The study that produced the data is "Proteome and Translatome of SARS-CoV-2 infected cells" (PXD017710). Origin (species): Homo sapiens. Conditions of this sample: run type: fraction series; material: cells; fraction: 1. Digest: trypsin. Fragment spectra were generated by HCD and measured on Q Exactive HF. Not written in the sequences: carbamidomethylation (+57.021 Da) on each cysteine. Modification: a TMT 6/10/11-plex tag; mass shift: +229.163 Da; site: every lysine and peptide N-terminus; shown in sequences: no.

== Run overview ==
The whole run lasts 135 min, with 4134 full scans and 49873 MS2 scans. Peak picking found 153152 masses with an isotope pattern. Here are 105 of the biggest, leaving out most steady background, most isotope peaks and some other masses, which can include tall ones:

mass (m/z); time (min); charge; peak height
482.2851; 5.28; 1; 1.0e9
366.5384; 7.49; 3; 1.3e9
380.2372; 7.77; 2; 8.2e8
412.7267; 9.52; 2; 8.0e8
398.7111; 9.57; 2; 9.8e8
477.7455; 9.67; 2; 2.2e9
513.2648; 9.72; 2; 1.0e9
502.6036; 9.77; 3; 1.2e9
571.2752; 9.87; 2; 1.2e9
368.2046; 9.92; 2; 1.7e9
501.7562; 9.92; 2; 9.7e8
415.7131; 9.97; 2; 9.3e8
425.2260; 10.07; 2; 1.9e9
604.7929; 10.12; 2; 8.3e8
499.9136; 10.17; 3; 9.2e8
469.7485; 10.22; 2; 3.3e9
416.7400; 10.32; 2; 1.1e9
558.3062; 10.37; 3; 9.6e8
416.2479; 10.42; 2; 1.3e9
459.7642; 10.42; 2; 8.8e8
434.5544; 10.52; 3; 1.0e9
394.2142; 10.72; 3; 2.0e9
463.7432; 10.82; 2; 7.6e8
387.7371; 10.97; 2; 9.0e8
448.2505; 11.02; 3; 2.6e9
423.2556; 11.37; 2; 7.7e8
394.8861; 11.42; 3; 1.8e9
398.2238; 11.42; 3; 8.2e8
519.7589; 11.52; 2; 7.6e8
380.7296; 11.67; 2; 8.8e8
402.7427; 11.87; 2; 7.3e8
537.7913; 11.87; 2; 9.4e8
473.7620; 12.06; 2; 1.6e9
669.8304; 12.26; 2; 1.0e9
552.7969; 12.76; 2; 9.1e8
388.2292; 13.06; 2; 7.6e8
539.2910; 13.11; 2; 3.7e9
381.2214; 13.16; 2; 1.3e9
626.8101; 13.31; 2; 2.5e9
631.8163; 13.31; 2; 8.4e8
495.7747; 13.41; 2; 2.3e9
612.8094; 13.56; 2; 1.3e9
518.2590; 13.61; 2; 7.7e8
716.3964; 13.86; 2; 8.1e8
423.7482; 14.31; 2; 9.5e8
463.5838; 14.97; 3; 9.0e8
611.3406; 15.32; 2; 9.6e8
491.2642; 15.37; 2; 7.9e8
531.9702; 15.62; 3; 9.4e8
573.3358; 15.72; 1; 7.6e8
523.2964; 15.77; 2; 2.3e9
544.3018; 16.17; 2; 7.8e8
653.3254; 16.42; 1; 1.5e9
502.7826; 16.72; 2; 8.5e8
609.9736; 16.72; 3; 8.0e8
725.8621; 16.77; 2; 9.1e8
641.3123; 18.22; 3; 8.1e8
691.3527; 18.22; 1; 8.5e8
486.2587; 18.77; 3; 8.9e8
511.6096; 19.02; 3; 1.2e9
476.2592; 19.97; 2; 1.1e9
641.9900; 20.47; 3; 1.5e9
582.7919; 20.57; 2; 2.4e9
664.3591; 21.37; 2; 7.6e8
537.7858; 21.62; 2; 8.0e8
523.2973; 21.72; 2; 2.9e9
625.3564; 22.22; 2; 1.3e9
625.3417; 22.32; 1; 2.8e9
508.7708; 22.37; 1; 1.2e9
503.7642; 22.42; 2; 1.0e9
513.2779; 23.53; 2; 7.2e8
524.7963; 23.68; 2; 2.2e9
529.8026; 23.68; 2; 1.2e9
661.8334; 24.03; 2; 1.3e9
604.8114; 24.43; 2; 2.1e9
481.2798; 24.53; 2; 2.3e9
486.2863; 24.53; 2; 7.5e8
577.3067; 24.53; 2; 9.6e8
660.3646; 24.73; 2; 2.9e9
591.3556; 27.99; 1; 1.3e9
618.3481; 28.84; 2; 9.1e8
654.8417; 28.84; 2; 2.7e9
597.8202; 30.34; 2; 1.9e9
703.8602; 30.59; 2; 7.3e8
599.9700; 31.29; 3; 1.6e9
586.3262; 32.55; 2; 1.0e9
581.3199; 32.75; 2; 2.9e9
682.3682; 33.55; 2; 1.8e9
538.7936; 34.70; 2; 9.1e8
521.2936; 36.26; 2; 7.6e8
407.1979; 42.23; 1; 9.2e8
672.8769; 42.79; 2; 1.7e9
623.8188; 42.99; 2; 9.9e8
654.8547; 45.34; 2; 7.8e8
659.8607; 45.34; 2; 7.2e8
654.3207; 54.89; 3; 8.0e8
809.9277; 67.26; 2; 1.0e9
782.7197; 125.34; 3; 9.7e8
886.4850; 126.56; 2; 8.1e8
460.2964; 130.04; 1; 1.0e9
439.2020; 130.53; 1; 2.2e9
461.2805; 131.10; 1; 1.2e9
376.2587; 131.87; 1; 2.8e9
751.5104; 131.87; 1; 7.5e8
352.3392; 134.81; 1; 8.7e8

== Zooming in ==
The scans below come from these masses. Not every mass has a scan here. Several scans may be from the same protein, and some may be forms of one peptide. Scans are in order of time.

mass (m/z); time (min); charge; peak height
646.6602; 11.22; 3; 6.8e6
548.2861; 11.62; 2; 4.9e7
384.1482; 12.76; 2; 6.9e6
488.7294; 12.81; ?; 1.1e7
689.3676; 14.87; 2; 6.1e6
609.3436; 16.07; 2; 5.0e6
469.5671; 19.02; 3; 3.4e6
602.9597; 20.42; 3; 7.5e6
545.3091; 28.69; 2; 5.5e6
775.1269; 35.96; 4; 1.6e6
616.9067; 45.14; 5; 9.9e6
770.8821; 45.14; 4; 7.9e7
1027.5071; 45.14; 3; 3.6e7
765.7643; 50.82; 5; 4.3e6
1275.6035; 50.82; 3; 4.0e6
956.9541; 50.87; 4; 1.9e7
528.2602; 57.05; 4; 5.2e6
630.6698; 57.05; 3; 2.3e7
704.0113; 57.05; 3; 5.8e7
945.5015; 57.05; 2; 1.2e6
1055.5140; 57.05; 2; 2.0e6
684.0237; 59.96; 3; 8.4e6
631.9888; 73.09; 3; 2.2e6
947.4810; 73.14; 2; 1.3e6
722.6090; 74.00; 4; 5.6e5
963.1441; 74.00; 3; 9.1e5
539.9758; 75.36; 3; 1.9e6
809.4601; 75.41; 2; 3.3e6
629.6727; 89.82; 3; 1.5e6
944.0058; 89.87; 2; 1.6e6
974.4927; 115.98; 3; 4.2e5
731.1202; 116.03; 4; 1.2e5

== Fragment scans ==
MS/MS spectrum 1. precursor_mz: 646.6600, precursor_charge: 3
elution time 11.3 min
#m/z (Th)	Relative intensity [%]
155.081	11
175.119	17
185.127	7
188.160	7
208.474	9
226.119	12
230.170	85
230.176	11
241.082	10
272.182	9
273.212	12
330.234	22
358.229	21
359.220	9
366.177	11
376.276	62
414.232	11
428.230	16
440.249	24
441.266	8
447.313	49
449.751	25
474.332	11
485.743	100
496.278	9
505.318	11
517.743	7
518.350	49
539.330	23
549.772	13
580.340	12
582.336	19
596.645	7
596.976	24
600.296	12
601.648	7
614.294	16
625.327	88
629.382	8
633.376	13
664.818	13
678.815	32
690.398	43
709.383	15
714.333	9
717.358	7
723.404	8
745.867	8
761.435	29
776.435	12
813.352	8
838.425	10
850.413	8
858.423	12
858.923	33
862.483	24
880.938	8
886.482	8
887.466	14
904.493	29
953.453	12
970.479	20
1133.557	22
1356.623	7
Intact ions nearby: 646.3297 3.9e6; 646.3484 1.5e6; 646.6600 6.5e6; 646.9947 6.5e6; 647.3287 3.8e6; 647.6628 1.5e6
Candidates: {"QM(+15.99)REEDQEEAAK": 0.99}
Protein: Ribosome biogenesis regulatory protein homolog (RRS1, Q15050)
Matched peaks:
376.276,y(1)
447.313,y(2)
518.350,y(3)
776.435,y(5)
904.493,y(6)
717.358,y(10)++
358.229,b(1)
517.743,b(6)++
629.382,y(4)-H2O
886.482,y(6)-H2O
887.466,y(6)-NH3
441.266,b(2)-CH4SO
970.479,b(6)-CH4SO
1356.623,b(9)-CH4SO
330.234,a(1)
633.376,a(3)
625.327,prec-CH4SO+++
230.170,cleaved tag

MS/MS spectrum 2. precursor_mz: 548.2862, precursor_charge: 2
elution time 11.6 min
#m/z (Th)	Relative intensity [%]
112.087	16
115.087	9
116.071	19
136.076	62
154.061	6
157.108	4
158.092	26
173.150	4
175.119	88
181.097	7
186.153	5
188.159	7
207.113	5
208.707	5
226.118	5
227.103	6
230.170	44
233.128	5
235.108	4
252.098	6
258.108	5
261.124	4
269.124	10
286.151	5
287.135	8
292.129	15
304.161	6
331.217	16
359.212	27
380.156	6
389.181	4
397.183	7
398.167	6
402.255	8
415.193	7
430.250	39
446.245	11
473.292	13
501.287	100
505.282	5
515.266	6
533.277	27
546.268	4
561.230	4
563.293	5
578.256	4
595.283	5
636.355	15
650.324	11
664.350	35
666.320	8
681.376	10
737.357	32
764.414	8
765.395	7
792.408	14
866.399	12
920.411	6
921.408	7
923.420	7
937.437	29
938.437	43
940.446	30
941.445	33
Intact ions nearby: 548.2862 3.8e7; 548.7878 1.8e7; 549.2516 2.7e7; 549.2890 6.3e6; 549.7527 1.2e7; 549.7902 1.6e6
Candidates: {"EAAYQER": 0.99}
Protein: RNA-binding protein 25 (RBM25, P49756)
Matched peaks:
175.119,y(1)
304.161,y(2)
595.283,y(4)
666.320,y(5)
737.357,y(6)
359.212,b(1)
430.250,b(2)
501.287,b(3)
664.350,b(4)
792.408,b(5)
157.108,y(1)-H2O
158.092,y(1)-NH3
286.151,y(2)-H2O
287.135,y(2)-NH3
415.193,y(3)-NH3
578.256,y(4)-NH3
331.217,a(1)
402.255,a(2)
473.292,a(3)
636.355,a(4)
764.414,a(5)
207.113,int AY-CO
235.108,int AY
258.108,int QE
292.129,int YQ
112.087,imm R-NH3
136.076,imm Y
230.170,cleaved tag

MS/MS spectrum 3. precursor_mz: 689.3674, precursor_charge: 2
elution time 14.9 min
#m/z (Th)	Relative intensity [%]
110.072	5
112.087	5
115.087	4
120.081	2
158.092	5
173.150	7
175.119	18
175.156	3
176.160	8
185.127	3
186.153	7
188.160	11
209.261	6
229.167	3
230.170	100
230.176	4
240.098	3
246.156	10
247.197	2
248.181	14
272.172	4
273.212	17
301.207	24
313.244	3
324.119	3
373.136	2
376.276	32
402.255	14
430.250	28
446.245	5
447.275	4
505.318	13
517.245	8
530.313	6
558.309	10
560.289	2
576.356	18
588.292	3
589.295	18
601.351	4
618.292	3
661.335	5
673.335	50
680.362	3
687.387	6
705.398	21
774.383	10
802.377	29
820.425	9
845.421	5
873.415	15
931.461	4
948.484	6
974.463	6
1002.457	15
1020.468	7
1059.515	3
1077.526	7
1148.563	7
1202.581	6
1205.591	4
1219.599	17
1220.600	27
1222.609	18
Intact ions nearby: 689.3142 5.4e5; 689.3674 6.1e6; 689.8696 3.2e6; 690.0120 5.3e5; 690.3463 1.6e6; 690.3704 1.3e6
Candidates: {"AEQDEAEK": 0.99}
Protein: Ribosome biogenesis regulatory protein homolog (RRS1, Q15050)
Matched peaks:
376.276,y(1)
505.318,y(2)
576.356,y(3)
705.398,y(4)
820.425,y(5)
948.484,y(6)
1077.526,y(7)
301.207,b(1)
430.250,b(2)
558.309,b(3)
673.335,b(4)
802.377,b(5)
873.415,b(6)
1002.457,b(7)
687.387,y(4)-H2O
931.461,y(6)-NH3
1059.515,y(7)-H2O
273.212,a(1)
402.255,a(2)
530.313,a(3)
774.383,a(5)
845.421,a(6)
974.463,a(7)
680.362,prec-H2O++
373.136,int EQD
230.170,cleaved tag

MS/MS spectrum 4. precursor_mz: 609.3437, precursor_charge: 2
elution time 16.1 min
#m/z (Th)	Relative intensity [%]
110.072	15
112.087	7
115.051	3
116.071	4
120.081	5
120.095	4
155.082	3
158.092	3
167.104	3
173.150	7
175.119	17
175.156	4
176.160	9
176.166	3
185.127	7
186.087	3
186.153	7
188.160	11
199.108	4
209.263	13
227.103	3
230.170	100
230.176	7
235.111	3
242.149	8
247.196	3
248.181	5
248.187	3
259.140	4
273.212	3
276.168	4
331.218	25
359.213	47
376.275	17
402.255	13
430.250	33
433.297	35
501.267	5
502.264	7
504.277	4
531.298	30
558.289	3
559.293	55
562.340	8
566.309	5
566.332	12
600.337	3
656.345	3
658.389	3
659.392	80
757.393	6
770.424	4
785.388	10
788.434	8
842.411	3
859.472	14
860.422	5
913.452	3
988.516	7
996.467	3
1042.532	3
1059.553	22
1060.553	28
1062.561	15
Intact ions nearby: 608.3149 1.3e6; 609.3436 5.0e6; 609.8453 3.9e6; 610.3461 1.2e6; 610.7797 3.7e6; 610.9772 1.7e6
Candidates: {"EAEPEGK": 0.99}
Protein: MICAL-like protein 1 (MICALL1, Q8N3F8)
Matched peaks:
376.275,y(1)
433.297,y(2)
562.340,y(3)
659.392,y(4)
788.434,y(5)
859.472,y(6)
359.213,b(1)
430.250,b(2)
559.293,b(3)
656.345,b(4)
785.388,b(5)
842.411,b(6)
770.424,y(5)-H2O
331.218,a(1)
402.255,a(2)
531.298,a(3)
757.393,a(5)
600.337,prec-H2O++
199.108,int EP-CO
227.103,int EP
230.170,cleaved tag

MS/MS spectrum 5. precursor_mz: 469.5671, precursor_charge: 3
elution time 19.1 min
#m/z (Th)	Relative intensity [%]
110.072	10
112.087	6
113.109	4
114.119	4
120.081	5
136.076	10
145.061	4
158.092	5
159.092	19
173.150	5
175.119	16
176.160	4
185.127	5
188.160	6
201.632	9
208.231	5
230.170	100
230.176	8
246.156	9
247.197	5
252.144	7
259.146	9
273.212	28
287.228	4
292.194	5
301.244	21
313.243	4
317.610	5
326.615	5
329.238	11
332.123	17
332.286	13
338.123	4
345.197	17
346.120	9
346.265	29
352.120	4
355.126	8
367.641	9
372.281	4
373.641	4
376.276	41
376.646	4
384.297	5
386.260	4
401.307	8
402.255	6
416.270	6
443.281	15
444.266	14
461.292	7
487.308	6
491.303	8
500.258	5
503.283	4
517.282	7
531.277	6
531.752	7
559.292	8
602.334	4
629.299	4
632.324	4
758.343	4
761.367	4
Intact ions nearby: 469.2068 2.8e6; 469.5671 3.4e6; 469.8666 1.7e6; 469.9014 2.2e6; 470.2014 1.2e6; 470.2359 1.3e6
Candidates: {"DWTEEDRAR": 0.99}
Protein: MICAL-like protein 1 (MICALL1, Q8N3F8)
Matched peaks:
175.119,y(1)
246.156,y(2)
402.255,y(3)
201.632,y(3)++
517.282,y(4)
259.146,y(4)++
531.752,y(8)++
345.197,b(1)
531.277,b(2)
632.324,b(3)
761.367,b(4)
158.092,y(1)-NH3
500.258,y(4)-NH3
629.299,y(5)-NH3
758.343,y(6)-NH3
503.283,a(2)
112.087,imm R-NH3
159.092,imm W
230.170,cleaved tag

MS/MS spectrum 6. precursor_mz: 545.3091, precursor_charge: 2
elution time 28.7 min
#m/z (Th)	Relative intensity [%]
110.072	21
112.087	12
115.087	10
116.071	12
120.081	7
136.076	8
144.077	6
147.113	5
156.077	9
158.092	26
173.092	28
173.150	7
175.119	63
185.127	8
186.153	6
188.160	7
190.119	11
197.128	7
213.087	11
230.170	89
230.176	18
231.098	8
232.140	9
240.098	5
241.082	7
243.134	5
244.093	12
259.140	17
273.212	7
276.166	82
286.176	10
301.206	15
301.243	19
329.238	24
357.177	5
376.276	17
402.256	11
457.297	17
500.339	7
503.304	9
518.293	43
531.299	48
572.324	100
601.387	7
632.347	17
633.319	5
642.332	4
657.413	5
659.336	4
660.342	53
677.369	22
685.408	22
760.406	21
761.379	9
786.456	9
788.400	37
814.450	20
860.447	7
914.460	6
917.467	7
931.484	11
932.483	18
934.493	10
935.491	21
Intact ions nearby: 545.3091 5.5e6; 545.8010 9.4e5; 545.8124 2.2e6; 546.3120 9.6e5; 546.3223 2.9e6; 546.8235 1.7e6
Candidates: {"VQDLETR": 0.99}
Protein: Homer protein homolog 3 (HOMER3, Q9NSC5)
Matched peaks:
175.119,y(1)
276.166,y(2)
518.293,y(4)
633.319,y(5)
761.379,y(6)
329.238,b(1)
457.297,b(2)
572.324,b(3)
685.408,b(4)
814.450,b(5)
158.092,y(1)-NH3
259.140,y(2)-NH3
301.243,a(1)
657.413,a(4)
786.456,a(5)
357.177,int QDL
112.087,imm R-NH3
230.170,cleaved tag

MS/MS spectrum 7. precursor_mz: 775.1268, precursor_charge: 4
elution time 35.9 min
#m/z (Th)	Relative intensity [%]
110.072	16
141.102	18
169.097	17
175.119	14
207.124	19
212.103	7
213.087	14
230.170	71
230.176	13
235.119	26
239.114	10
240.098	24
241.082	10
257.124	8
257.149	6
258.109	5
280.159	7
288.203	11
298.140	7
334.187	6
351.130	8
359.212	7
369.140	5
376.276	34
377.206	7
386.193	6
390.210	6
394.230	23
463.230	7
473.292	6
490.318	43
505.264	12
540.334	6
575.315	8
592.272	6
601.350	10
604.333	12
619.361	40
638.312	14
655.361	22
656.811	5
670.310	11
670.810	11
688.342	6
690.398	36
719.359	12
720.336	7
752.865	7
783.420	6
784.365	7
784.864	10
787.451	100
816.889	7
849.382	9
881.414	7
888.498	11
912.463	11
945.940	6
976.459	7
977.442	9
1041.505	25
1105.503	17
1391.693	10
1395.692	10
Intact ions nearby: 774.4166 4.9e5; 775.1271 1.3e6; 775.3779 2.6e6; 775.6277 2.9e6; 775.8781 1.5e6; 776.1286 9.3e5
Candidates: {"M(+15.99)QVDQEEPHVEEQQ(+0.98)QQTPAENK": 0.30, "M(+15.99)QVDQEEPHVEEQ(+0.98)QQQTPAENK": 0.25, "M(+15.99)QVDQEEPHVEEQQQ(+0.98)QTPAENK": 0.05}
The doubt is over which residue is modified.
Protein: Heat shock 70 kDa protein 4 (HSPA4, P34932), if the peptide is right
Matched peaks, assuming the first:
376.276,y(1)
490.318,y(2)
619.361,y(3)
690.398,y(4)
787.451,y(5)
394.230,y(5)++
888.498,y(6)
377.206,b(1)
505.264,b(2)
604.333,b(3)
719.359,b(4)
976.459,b(6)
1105.503,b(7)
670.310,b(9)++
784.365,b(11)++
977.442,b(14)++
473.292,y(2)-NH3
601.350,y(3)-H2O
540.334,b(3)-CH4SO
655.361,b(4)-CH4SO
783.420,b(5)-CH4SO
912.463,b(6)-CH4SO
1041.505,b(7)-CH4SO
141.102,int PA-CO
169.097,int PA
207.124,int PH-CO
235.119,int PH
240.098,int QE-H2O
257.124,int QQ
258.109,int QE
298.140,int PAE
334.187,int PHV
463.230,int EPHV
592.272,int PHVEE
720.336,int PHVEEQ
110.072,imm H
230.170,cleaved tag
670.810,b(9)++ 13C
784.864,b(11)++ 13C

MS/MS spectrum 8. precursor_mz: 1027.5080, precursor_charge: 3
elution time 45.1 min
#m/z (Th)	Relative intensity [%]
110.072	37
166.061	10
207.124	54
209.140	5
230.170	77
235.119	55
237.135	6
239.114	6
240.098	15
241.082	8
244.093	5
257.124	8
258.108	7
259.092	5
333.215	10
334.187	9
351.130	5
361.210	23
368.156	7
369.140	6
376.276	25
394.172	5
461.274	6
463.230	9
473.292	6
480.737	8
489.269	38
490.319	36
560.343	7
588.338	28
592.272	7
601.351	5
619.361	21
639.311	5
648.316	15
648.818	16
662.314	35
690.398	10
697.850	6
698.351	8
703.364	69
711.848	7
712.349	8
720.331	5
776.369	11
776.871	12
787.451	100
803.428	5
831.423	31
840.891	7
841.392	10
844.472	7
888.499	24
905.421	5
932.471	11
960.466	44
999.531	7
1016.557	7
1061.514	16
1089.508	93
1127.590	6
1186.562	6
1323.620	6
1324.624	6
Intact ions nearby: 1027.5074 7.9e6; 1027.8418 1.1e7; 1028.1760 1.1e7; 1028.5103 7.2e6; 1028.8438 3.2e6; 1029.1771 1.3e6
Candidates: {"MQVDQEEPHVEEQQQQTPAENK": 0.99}
Protein: Heat shock 70 kDa protein 4 (HSPA4, P34932)
Matched peaks:
376.276,y(1)
490.319,y(2)
619.361,y(3)
690.398,y(4)
787.451,y(5)
888.499,y(6)
1016.557,y(7)
361.210,b(1)
489.269,b(2)
588.338,b(3)
703.364,b(4)
831.423,b(5)
960.466,b(6)
1089.508,b(7)
1186.562,b(8)
1323.620,b(9)
662.314,b(9)++
711.848,b(10)++
776.369,b(11)++
840.891,b(12)++
473.292,y(2)-NH3
601.351,y(3)-H2O
999.531,y(7)-NH3
1127.590,y(8)-NH3
333.215,a(1)
461.274,a(2)
560.343,a(3)
803.428,a(5)
932.471,a(6)
1061.514,a(7)
207.124,int PH-CO
209.140,int HV-CO
235.119,int PH
237.135,int HV
240.098,int QE-H2O
241.082,int EE-H2O
244.093,int DQ
257.124,int QQ
258.108,int QE
259.092,int EE
334.187,int PHV
463.230,int EPHV
592.272,int PHVEE
720.331,int PHVEEQ
110.072,imm H
230.170,cleaved tag
712.349,b(10)++ 13C
776.871,b(11)++ 13C
841.392,b(12)++ 13C
1324.624,b(9) 13C

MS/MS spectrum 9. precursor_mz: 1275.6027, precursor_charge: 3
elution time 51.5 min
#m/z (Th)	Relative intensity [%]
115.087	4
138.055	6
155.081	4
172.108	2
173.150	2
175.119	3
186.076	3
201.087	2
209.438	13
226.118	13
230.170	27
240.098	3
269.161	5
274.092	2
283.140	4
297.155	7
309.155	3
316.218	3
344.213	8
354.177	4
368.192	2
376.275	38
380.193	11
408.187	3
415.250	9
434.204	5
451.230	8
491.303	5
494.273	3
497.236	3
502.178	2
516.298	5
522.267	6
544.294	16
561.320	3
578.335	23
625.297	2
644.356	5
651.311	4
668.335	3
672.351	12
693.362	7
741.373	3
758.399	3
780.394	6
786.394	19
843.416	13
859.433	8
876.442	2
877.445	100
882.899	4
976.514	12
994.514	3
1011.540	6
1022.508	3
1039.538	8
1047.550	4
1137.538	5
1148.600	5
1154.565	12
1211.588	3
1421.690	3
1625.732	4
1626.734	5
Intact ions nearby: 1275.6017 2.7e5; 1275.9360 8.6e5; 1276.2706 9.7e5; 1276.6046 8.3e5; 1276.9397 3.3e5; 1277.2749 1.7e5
Candidates: {"NAEQNGPVDGQGDNPGPQAAEQGTDTAVPSDSDK": 0.99}
Protein: Heat shock 70 kDa protein 4 (HSPA4, P34932)
Matched peaks:
376.275,y(1)
491.303,y(2)
578.335,y(3)
693.362,y(4)
780.394,y(5)
877.445,y(6)
976.514,y(7)
1047.550,y(8)
1148.600,y(9)
1421.690,y(12)
344.213,b(1)
415.250,b(2)
544.294,b(3)
672.351,b(4)
786.394,b(5)
843.416,b(6)
1039.538,b(8)
1154.565,b(9)
1211.588,b(10)
1625.732,b(14)
859.433,y(6)-H2O
1022.508,b(8)-NH3
1137.538,b(9)-NH3
316.218,a(1)
516.298,a(3)
644.356,a(4)
758.399,a(5)
1011.540,a(8)
155.081,int GP
201.087,int AE
226.118,int PQ
283.140,int GPQ
297.155,int PQA
354.177,int GPQA
368.192,int NGPV
380.193,int PGPQ
451.230,int PGPQA
497.236,int PVDGQ
502.178,int PSDSD
522.267,int PGPQAA
625.297,int PQAAEQ
230.170,cleaved tag
1626.734,b(14) 13C

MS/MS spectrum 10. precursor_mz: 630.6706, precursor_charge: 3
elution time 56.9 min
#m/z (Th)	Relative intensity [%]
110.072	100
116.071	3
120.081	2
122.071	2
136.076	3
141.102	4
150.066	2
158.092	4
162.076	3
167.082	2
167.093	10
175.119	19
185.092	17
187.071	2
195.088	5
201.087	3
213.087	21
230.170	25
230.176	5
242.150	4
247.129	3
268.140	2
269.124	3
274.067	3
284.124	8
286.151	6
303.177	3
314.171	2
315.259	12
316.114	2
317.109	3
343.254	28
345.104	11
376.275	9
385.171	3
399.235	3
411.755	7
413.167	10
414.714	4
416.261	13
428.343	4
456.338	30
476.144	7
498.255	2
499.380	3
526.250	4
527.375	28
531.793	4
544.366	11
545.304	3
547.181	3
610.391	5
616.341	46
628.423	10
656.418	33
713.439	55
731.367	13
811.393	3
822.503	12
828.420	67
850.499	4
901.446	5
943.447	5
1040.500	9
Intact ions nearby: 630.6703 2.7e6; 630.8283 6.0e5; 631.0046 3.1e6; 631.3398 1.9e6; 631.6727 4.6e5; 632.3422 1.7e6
Candidates: {"LLAEGHPDPDAELQR": 0.99}
Protein: RNA-binding protein 25 (RBM25, P49756)
Matched peaks:
175.119,y(1)
303.177,y(2)
416.261,y(3)
545.304,y(4)
616.341,y(5)
731.367,y(6)
828.420,y(7)
414.714,y(7)++
943.447,y(8)
1040.500,y(9)
343.254,b(1)
456.338,b(2)
527.375,b(3)
656.418,b(4)
713.439,b(5)
850.499,b(6)
531.793,b(8)++
158.092,y(1)-NH3
286.151,y(2)-NH3
399.235,y(3)-NH3
811.393,y(7)-NH3
315.259,a(1)
428.343,a(2)
499.380,a(3)
628.423,a(4)
822.503,a(6)
167.093,int GH-CO
185.092,int PD-CO
187.071,int EG
195.088,int GH
201.087,int AE
213.087,int PD
242.150,int LQ
284.124,int PDA
314.171,int LAE
316.114,int DAE
413.167,int PDAE
526.250,int PDAEL
110.072,imm H
230.170,cleaved tag

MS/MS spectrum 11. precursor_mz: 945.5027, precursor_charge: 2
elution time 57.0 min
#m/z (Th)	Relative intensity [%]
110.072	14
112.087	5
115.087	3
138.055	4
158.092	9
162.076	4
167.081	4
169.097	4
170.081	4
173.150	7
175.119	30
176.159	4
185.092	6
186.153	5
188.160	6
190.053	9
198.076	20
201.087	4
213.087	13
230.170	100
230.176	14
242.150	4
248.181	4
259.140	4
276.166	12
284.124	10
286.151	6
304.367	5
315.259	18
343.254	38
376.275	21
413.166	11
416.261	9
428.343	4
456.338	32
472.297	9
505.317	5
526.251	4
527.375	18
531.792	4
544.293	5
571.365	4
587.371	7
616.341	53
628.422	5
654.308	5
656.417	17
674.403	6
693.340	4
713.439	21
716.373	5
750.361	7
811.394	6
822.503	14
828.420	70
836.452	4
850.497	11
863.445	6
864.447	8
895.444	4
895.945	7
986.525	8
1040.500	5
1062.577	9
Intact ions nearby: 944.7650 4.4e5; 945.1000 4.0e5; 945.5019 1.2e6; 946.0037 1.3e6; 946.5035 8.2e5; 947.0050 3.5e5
The same neutral mass as scan 10, at another charge and at about the same time. Recurring here: scan 10's b(5), b(6), b(8)++, y(1), y(3), y(5), y(7) and y(9).
Candidates: {"LLAEGHPDPDAELQR": 0.99}
Protein: RNA-binding protein 25 (RBM25, P49756)
Matched peaks:
175.119,y(1)
416.261,y(3)
616.341,y(5)
828.420,y(7)
1040.500,y(9)
343.254,b(1)
456.338,b(2)
527.375,b(3)
656.417,b(4)
713.439,b(5)
850.497,b(6)
1062.577,b(8)
531.792,b(8)++
158.092,y(1)-NH3
286.151,y(2)-NH3
811.394,y(7)-NH3
315.259,a(1)
428.343,a(2)
628.422,a(4)
822.503,a(6)
185.092,int PD-CO
201.087,int AE
213.087,int PD
242.150,int LQ
284.124,int PDA
413.166,int PDAE
526.251,int PDAEL
654.308,int PDAELQ
110.072,imm H
112.087,imm R-NH3
230.170,cleaved tag

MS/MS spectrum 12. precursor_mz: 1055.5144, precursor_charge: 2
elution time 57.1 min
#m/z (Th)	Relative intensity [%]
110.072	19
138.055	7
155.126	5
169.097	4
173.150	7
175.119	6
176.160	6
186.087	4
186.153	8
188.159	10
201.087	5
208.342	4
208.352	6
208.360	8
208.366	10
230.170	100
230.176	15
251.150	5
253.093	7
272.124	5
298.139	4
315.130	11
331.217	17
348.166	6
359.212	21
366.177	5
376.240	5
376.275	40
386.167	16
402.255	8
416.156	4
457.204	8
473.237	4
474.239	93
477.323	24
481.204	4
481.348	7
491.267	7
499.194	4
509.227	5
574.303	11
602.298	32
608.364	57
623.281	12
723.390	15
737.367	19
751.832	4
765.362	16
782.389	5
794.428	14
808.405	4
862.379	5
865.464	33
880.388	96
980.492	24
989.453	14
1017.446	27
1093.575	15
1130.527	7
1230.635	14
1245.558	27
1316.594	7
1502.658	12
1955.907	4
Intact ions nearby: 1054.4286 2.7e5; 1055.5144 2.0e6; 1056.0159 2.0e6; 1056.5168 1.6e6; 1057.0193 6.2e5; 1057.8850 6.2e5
Candidates: {"EDQYDHLDAADMTK": 0.99}
Protein: Heat shock 70 kDa protein 4 (HSPA4, P34932)
Matched peaks:
376.275,y(1)
477.323,y(2)
608.364,y(3)
723.390,y(4)
794.428,y(5)
865.464,y(6)
980.492,y(7)
1093.575,y(8)
1230.635,y(9)
359.212,b(1)
474.239,b(2)
602.298,b(3)
765.362,b(4)
880.388,b(5)
1017.446,b(6)
1130.527,b(7)
1245.558,b(8)
623.281,b(8)++
1316.594,b(9)
1502.658,b(11)
751.832,b(11)++
862.379,b(5)-H2O
331.217,a(1)
574.303,a(3)
737.367,a(4)
989.453,a(6)
251.150,int HL
253.093,int DH
366.177,int DHL
416.156,int YDH
481.204,int DHLD
110.072,imm H
230.170,cleaved tag

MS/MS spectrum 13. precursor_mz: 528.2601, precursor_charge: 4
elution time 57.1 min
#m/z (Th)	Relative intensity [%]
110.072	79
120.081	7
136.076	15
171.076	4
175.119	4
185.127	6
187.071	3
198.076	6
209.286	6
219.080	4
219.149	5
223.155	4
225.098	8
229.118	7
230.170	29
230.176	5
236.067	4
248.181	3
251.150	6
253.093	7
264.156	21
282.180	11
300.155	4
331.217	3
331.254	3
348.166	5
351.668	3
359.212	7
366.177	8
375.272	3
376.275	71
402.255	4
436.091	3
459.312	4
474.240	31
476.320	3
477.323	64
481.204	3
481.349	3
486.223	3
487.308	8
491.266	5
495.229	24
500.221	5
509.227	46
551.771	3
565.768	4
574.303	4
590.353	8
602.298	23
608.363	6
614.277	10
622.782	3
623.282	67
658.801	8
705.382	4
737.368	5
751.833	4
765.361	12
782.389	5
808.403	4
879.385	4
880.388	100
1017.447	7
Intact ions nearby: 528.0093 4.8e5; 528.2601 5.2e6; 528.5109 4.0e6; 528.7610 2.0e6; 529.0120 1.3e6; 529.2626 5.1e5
The same neutral mass as scan 12, in a different charge state and at about the same time. The peaks in common include that scan's b(4), b(5), b(6), b(8)++, b(11)++, y(1), y(2) and y(3).
Candidates: {"EDQYDHLDAADMTK": 0.99}
Protein: Heat shock 70 kDa protein 4 (HSPA4, P34932)
Matched peaks:
376.275,y(1)
477.323,y(2)
608.363,y(3)
359.212,b(1)
474.240,b(2)
602.298,b(3)
765.361,b(4)
880.388,b(5)
1017.447,b(6)
509.227,b(6)++
565.768,b(7)++
623.282,b(8)++
658.801,b(9)++
751.833,b(11)++
459.312,y(2)-H2O
590.353,y(3)-H2O
705.382,y(4)-H2O
500.221,b(6)-H2O++
614.277,b(8)-H2O++
331.217,a(1)
574.303,a(3)
737.368,a(4)
187.071,int DA
223.155,int HL-CO
225.098,int DH-CO
229.118,int LD
251.150,int HL
253.093,int DH
300.155,int LDA
366.177,int DHL
481.204,int DHLD
110.072,imm H
136.076,imm Y
230.170,cleaved tag

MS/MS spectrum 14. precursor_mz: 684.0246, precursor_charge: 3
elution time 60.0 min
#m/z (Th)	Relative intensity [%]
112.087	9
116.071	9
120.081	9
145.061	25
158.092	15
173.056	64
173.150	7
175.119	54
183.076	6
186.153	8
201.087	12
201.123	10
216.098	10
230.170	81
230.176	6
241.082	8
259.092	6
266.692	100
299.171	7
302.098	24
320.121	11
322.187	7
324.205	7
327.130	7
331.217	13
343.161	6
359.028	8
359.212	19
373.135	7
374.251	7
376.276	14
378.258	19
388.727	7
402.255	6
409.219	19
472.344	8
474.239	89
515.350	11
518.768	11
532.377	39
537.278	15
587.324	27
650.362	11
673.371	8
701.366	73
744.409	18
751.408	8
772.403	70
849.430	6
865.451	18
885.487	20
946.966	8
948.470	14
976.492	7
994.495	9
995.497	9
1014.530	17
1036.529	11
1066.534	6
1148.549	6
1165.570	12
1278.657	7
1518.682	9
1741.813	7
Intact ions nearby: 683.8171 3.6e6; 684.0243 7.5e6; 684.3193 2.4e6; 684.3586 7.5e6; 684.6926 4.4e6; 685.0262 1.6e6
Candidates: {"EDINAIEMEEDKR": 0.99}
Protein: RNA-binding protein 25 (RBM25, P49756)
Matched peaks:
175.119,y(1)
532.377,y(2)
266.692,y(2)++
324.205,y(3)++
388.727,y(4)++
1036.529,y(6)
518.768,y(6)++
1165.570,y(7)
1278.657,y(8)
359.212,b(1)
474.239,b(2)
587.324,b(3)
701.366,b(4)
772.403,b(5)
885.487,b(6)
1014.530,b(7)
1518.682,b(11)
158.092,y(1)-NH3
515.350,y(2)-NH3
1148.549,y(7)-NH3
331.217,a(1)
673.371,a(4)
744.409,a(5)
241.082,int EE-H2O
259.092,int EE
299.171,int INA
343.161,int DIN
112.087,imm R-NH3
230.170,cleaved tag

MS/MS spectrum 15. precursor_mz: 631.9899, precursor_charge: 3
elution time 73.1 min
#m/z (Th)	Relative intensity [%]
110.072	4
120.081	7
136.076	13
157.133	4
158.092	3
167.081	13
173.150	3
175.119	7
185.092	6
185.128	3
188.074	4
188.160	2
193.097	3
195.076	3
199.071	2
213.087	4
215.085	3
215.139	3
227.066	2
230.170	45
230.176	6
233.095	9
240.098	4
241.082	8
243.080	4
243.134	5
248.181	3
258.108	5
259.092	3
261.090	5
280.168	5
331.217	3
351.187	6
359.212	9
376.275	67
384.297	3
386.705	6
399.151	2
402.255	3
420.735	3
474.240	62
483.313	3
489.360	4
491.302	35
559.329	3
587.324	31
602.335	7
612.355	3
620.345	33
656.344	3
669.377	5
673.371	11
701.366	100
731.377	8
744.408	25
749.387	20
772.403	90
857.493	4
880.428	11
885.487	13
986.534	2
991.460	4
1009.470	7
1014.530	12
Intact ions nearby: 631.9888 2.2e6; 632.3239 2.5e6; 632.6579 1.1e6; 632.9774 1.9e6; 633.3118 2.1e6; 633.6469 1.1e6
Compared with scan 14, this peptide measures about 156.10 Da lighter. Recurring here: scan 14's b(1), b(2), b(3), b(4), b(5), b(6) and b(7). Moved by the same mass: that scan's y(2) to 376.275 (y(1) here), y(6) to 880.428 (y(5) here), y(7) to 1009.470 (y(6) here).
Candidates: {"EDINAIEMEEDK": 0.99}
Protein: RNA-binding protein 25 (RBM25, P49756)
Matched peaks:
376.275,y(1)
491.302,y(2)
620.345,y(3)
749.387,y(4)
880.428,y(5)
1009.470,y(6)
359.212,b(1)
474.240,b(2)
587.324,b(3)
701.366,b(4)
772.403,b(5)
885.487,b(6)
1014.530,b(7)
602.335,y(3)-H2O
731.377,y(4)-H2O
991.460,y(6)-H2O
331.217,a(1)
559.329,a(3)
673.371,a(4)
744.408,a(5)
857.493,a(6)
986.534,a(7)
157.133,int AI-CO
185.128,int AI
215.139,int IE-CO
233.095,int EM-CO
241.082,int EE-H2O
243.080,int EM-H2O
243.134,int IE
259.092,int EE
261.090,int EM
230.170,cleaved tag

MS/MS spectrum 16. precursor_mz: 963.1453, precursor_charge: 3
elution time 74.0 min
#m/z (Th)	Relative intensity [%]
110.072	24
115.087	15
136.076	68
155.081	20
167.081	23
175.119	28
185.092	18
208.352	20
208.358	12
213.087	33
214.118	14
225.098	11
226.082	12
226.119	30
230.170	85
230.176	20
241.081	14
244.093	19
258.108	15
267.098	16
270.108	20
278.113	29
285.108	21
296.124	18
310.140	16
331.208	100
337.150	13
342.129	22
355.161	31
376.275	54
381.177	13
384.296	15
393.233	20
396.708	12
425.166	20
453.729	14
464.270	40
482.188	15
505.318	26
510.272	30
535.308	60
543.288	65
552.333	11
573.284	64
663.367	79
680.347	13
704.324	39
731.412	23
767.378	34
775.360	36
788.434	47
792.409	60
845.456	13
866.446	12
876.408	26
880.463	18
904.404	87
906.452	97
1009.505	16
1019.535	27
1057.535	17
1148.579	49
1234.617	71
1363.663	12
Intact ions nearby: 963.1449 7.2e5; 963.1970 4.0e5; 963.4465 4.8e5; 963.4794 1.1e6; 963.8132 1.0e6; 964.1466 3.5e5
Candidates: {"YAAQENLEYNVEPQEISHPDVGR": 0.99}
Protein: F-box only protein 21 (FBXO21, O94952)
Matched peaks:
175.119,y(1)
331.208,y(3)
543.288,y(5)
680.347,y(6)
767.378,y(7)
880.463,y(8)
1009.505,y(9)
1234.617,y(11)
1363.663,y(12)
393.233,b(1)
464.270,b(2)
535.308,b(3)
663.367,b(4)
792.409,b(5)
906.452,b(6)
1019.535,b(7)
1148.579,b(8)
185.092,int PD-CO
213.087,int PD
214.118,int NV
225.098,int SH
226.082,int EN-H2O
226.119,int PQ
244.093,int EN
258.108,int QE
278.113,int YN
337.150,int EPQ-H2O
355.161,int EPQ
110.072,imm H
136.076,imm Y
230.170,cleaved tag

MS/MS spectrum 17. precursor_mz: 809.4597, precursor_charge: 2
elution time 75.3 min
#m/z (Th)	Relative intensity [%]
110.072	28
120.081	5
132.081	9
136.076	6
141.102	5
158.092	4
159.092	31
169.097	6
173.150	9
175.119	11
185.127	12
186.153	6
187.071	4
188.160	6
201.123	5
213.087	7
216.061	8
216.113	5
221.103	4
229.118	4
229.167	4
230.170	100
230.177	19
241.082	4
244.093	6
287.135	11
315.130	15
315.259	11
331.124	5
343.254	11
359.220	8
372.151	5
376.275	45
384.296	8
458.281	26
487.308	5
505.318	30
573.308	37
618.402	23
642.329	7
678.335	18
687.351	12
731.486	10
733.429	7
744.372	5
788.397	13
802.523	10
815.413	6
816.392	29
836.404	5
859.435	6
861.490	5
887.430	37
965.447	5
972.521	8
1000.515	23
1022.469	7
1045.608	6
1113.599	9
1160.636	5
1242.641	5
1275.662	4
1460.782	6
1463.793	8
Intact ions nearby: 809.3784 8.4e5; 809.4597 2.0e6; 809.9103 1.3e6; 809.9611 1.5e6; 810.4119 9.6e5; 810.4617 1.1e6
Candidates: {"LDDNEALIEK": 0.99}
Protein: Signal recognition particle subunit SRP54 (SRP54, P61011)
Matched peaks:
376.275,y(1)
505.318,y(2)
618.402,y(3)
731.486,y(4)
802.523,y(5)
1045.608,y(7)
1160.636,y(8)
1275.662,y(9)
343.254,b(1)
458.281,b(2)
573.308,b(3)
687.351,b(4)
816.392,b(5)
887.430,b(6)
1000.515,b(7)
1113.599,b(8)
1242.641,b(9)
487.308,y(2)-H2O
315.259,a(1)
788.397,a(5)
859.435,a(6)
972.521,a(7)
185.127,int AL
244.093,int NE
315.130,int NEA
230.170,cleaved tag

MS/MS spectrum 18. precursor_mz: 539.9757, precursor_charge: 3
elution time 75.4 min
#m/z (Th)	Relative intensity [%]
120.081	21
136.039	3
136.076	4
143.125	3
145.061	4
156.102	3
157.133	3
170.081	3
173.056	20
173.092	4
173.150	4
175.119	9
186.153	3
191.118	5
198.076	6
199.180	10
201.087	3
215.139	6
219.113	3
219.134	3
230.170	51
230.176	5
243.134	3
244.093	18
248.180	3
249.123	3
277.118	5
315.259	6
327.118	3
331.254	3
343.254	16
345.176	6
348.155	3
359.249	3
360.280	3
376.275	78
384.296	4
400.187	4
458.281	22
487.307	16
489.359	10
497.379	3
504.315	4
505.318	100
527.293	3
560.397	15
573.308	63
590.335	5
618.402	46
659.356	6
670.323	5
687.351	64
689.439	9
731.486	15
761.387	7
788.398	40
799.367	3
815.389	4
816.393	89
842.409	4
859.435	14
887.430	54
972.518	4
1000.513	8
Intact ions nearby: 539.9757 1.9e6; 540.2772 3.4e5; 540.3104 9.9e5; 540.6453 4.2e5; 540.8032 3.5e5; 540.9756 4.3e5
Same neutral mass as scan 17, in a different charge state and at about the same time. Recurring here: scan 17's b(4), b(5), b(6), b(7), y(1), y(2), y(3) and y(4).
Candidates: {"LDDNEALIEK": 0.99}
Protein: Signal recognition particle subunit SRP54 (SRP54, P61011)
Matched peaks:
376.275,y(1)
505.318,y(2)
618.402,y(3)
731.486,y(4)
343.254,b(1)
458.281,b(2)
573.308,b(3)
687.351,b(4)
816.393,b(5)
887.430,b(6)
1000.513,b(7)
359.249,y(1)-NH3
487.307,y(2)-H2O
670.323,b(4)-NH3
799.367,b(5)-NH3
315.259,a(1)
659.356,a(4)
788.398,a(5)
859.435,a(6)
972.518,a(7)
173.092,int EA-CO
201.087,int EA
215.139,int IE-CO
243.134,int IE
244.093,int NE
230.170,cleaved tag

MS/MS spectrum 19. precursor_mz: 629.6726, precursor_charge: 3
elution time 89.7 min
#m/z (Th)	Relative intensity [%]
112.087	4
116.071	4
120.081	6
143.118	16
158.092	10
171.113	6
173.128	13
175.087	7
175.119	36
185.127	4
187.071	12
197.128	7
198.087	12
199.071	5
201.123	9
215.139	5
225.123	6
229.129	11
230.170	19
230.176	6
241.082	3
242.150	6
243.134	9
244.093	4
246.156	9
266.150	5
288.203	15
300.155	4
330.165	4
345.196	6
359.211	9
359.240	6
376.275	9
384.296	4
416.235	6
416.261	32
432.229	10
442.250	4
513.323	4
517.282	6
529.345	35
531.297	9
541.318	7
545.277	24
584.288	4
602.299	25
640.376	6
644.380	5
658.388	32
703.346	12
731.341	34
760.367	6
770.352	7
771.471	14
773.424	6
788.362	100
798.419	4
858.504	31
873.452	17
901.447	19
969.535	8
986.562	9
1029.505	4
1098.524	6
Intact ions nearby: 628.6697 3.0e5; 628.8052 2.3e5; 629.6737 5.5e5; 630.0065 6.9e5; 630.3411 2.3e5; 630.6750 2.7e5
Candidates: {"EGEGEGLQSLEIGIAR": 0.99}
Protein: Protein AHNAK2 (AHNAK2, Q8IVF2)
Matched peaks:
175.119,y(1)
246.156,y(2)
359.240,y(3)
416.261,y(4)
529.345,y(5)
658.388,y(6)
771.471,y(7)
858.504,y(8)
986.562,y(9)
359.211,b(1)
416.235,b(2)
545.277,b(3)
602.299,b(4)
731.341,b(5)
788.362,b(6)
901.447,b(7)
1029.505,b(8)
158.092,y(1)-NH3
229.129,y(2)-NH3
640.376,y(6)-H2O
969.535,y(9)-NH3
541.318,y(10)-H2O++
584.288,b(4)-H2O
770.352,b(6)-H2O
1098.524,b(9)-H2O
517.282,a(3)
703.346,a(5)
760.367,a(6)
873.452,a(7)
143.118,int GL-CO
171.113,int GL
173.128,int SL-CO
185.127,int IA
187.071,int GE
201.123,int SL
215.139,int LE-CO
225.123,int LE-H2O
242.150,int LQ
243.134,int LE
244.093,int GEG
300.155,int EGL
330.165,int SLE
112.087,imm R-NH3
230.170,cleaved tag

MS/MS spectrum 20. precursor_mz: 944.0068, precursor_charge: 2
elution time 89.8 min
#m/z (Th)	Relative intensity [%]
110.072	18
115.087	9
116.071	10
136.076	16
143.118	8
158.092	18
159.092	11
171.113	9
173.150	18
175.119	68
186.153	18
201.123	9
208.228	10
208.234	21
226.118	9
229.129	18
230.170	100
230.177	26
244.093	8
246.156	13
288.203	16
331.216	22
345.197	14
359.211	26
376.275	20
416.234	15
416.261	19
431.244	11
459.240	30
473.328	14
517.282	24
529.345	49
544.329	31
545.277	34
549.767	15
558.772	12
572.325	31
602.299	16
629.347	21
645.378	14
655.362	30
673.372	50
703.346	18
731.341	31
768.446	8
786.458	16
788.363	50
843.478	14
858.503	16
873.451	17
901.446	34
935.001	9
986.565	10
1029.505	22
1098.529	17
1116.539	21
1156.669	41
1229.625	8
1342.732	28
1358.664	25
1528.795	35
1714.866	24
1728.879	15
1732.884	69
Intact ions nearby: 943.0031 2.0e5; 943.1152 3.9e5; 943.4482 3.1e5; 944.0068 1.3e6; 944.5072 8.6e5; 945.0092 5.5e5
Same neutral mass as scan 19, at another charge and at about the same time. The peaks in common include that scan's b(7), b(8), y(1), y(2), y(4), y(5), y(8) and y(9).
Candidates: {"EGEGEGLQSLEIGIAR": 0.99}
Protein: Protein AHNAK2 (AHNAK2, Q8IVF2)
Matched peaks:
175.119,y(1)
246.156,y(2)
416.261,y(4)
529.345,y(5)
858.503,y(8)
986.565,y(9)
1156.669,y(11)
1342.732,y(13)
359.211,b(1)
416.234,b(2)
545.277,b(3)
602.299,b(4)
731.341,b(5)
788.363,b(6)
901.446,b(7)
1029.505,b(8)
1116.539,b(9)
1229.625,b(10)
1358.664,b(11)
158.092,y(1)-NH3
229.129,y(2)-NH3
1098.529,b(9)-H2O
331.216,a(1)
517.282,a(3)
703.346,a(5)
873.451,a(7)
935.001,prec-H2O++
143.118,int GL-CO
171.113,int GL
201.123,int SL
244.093,int GEG
230.170,cleaved tag

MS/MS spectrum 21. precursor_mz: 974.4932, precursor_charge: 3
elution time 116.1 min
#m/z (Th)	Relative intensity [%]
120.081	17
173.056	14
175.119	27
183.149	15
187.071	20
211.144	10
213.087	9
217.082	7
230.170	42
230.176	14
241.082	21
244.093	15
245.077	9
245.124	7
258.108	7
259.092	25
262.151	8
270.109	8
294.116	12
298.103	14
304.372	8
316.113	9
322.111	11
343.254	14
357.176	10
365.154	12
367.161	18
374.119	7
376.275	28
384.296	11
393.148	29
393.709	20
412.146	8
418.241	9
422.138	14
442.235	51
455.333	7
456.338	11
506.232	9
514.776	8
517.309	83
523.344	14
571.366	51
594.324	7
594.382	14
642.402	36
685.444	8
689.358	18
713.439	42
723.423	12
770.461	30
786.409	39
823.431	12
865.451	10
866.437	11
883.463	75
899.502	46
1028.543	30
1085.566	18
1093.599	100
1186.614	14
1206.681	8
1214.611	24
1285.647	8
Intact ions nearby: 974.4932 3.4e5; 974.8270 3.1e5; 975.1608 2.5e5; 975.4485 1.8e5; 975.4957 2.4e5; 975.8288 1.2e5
Candidates: {"LLDAAGEEGEAGDEELPLPPGDVGVSR": 0.99}
Protein: Phosphatidylinositol 4-kinase type 2-beta (PI4K2B, Q8TCG2)
Matched peaks:
175.119,y(1)
262.151,y(2)
418.241,y(4)
517.309,y(5)
689.358,y(7)
786.409,y(8)
393.709,y(8)++
883.463,y(9)
442.235,y(9)++
1093.599,y(11)
1206.681,y(12)
343.254,b(1)
456.338,b(2)
571.366,b(3)
642.402,b(4)
713.439,b(5)
770.461,b(6)
899.502,b(7)
1028.543,b(8)
1085.566,b(9)
1214.611,b(10)
1285.647,b(11)
245.124,y(2)-NH3
865.451,y(9)-H2O
866.437,y(9)-NH3
685.444,a(5)
1186.614,a(10)
173.056,int GD
183.149,int LP-CO
187.071,int DA
211.144,int LP
217.082,int DE-CO
241.082,int EE-H2O
244.093,int AGD
245.077,int DE
258.108,int DAA
259.092,int EE
270.109,int PGD
298.103,int GEE-H2O
316.113,int GEE
367.161,int PPGD
374.119,int DEE
230.170,cleaved tag

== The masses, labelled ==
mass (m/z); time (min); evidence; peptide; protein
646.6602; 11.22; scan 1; QM(+15.99)REEDQEEAAK; RRS1
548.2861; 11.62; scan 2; EAAYQER; RBM25
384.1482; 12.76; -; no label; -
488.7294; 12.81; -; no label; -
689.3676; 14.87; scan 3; AEQDEAEK; RRS1
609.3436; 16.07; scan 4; EAEPEGK; MICALL1
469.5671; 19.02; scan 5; DWTEEDRAR; MICALL1
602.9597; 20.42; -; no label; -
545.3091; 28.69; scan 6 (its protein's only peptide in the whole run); VQDLETR; HOMER3 (rests on one peptide)
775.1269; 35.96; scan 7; M(+15.99)QVDQEEPHVEEQQ(+0.98)QQTPAENK (only a guess); HSPA4, if the peptide is right
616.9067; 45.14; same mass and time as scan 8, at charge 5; MQVDQEEPHVEEQQQQTPAENK; HSPA4
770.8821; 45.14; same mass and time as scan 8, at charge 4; MQVDQEEPHVEEQQQQTPAENK; HSPA4
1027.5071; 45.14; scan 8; MQVDQEEPHVEEQQQQTPAENK; HSPA4
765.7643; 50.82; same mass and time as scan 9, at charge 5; NAEQNGPVDGQGDNPGPQAAEQGTDTAVPSDSDK; HSPA4
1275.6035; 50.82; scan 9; NAEQNGPVDGQGDNPGPQAAEQGTDTAVPSDSDK; HSPA4
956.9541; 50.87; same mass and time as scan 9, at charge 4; NAEQNGPVDGQGDNPGPQAAEQGTDTAVPSDSDK; HSPA4
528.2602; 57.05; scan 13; EDQYDHLDAADMTK; HSPA4
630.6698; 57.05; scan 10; LLAEGHPDPDAELQR; RBM25
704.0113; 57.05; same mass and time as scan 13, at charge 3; EDQYDHLDAADMTK; HSPA4
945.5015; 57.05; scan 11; LLAEGHPDPDAELQR; RBM25
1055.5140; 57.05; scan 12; EDQYDHLDAADMTK; HSPA4
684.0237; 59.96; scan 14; EDINAIEMEEDKR; RBM25
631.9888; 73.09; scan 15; EDINAIEMEEDK; RBM25
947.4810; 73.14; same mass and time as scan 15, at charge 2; EDINAIEMEEDK; RBM25
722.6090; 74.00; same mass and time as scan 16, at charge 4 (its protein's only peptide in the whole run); YAAQENLEYNVEPQEISHPDVGR; FBXO21 (rests on one peptide)
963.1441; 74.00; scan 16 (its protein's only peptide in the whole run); YAAQENLEYNVEPQEISHPDVGR; FBXO21 (rests on one peptide)
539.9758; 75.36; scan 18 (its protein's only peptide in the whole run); LDDNEALIEK; SRP54 (rests on one peptide)
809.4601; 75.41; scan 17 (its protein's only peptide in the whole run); LDDNEALIEK; SRP54 (rests on one peptide)
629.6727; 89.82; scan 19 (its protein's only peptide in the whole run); EGEGEGLQSLEIGIAR; AHNAK2 (rests on one peptide)
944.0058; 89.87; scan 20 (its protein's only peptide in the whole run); EGEGEGLQSLEIGIAR; AHNAK2 (rests on one peptide)
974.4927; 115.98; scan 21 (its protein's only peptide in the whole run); LLDAAGEEGEAGDEELPLPPGDVGVSR; PI4K2B (rests on one peptide)
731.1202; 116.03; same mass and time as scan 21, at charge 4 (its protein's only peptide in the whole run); LLDAAGEEGEAGDEELPLPPGDVGVSR; PI4K2B (rests on one peptide)

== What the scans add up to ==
- Scans 1 and 3: 2 peptides of Ribosome biogenesis regulatory protein homolog (RRS1, Q15050). These scans cover residues 13-20 and 291-302 of its 365 residues.
- Scans 2, 10, 11, 14 and 15: 4 peptides of RNA-binding protein 25 (RBM25, P49756). These scans cover residues 262-274, 454-460 and 550-564 of its 843 residues.
- Scans 4 and 5: 2 peptides of MICAL-like protein 1 (MICALL1, Q8N3F8). These scans cover residues 772-780 and 828-834 of its 863 residues.
- Scans 8, 9, 12 and 13: 3 peptides of Heat shock 70 kDa protein 4 (HSPA4, P34932). These scans cover residues 522-543, 720-733 and 799-832 of its 840 residues. Scan 7 may belong here too.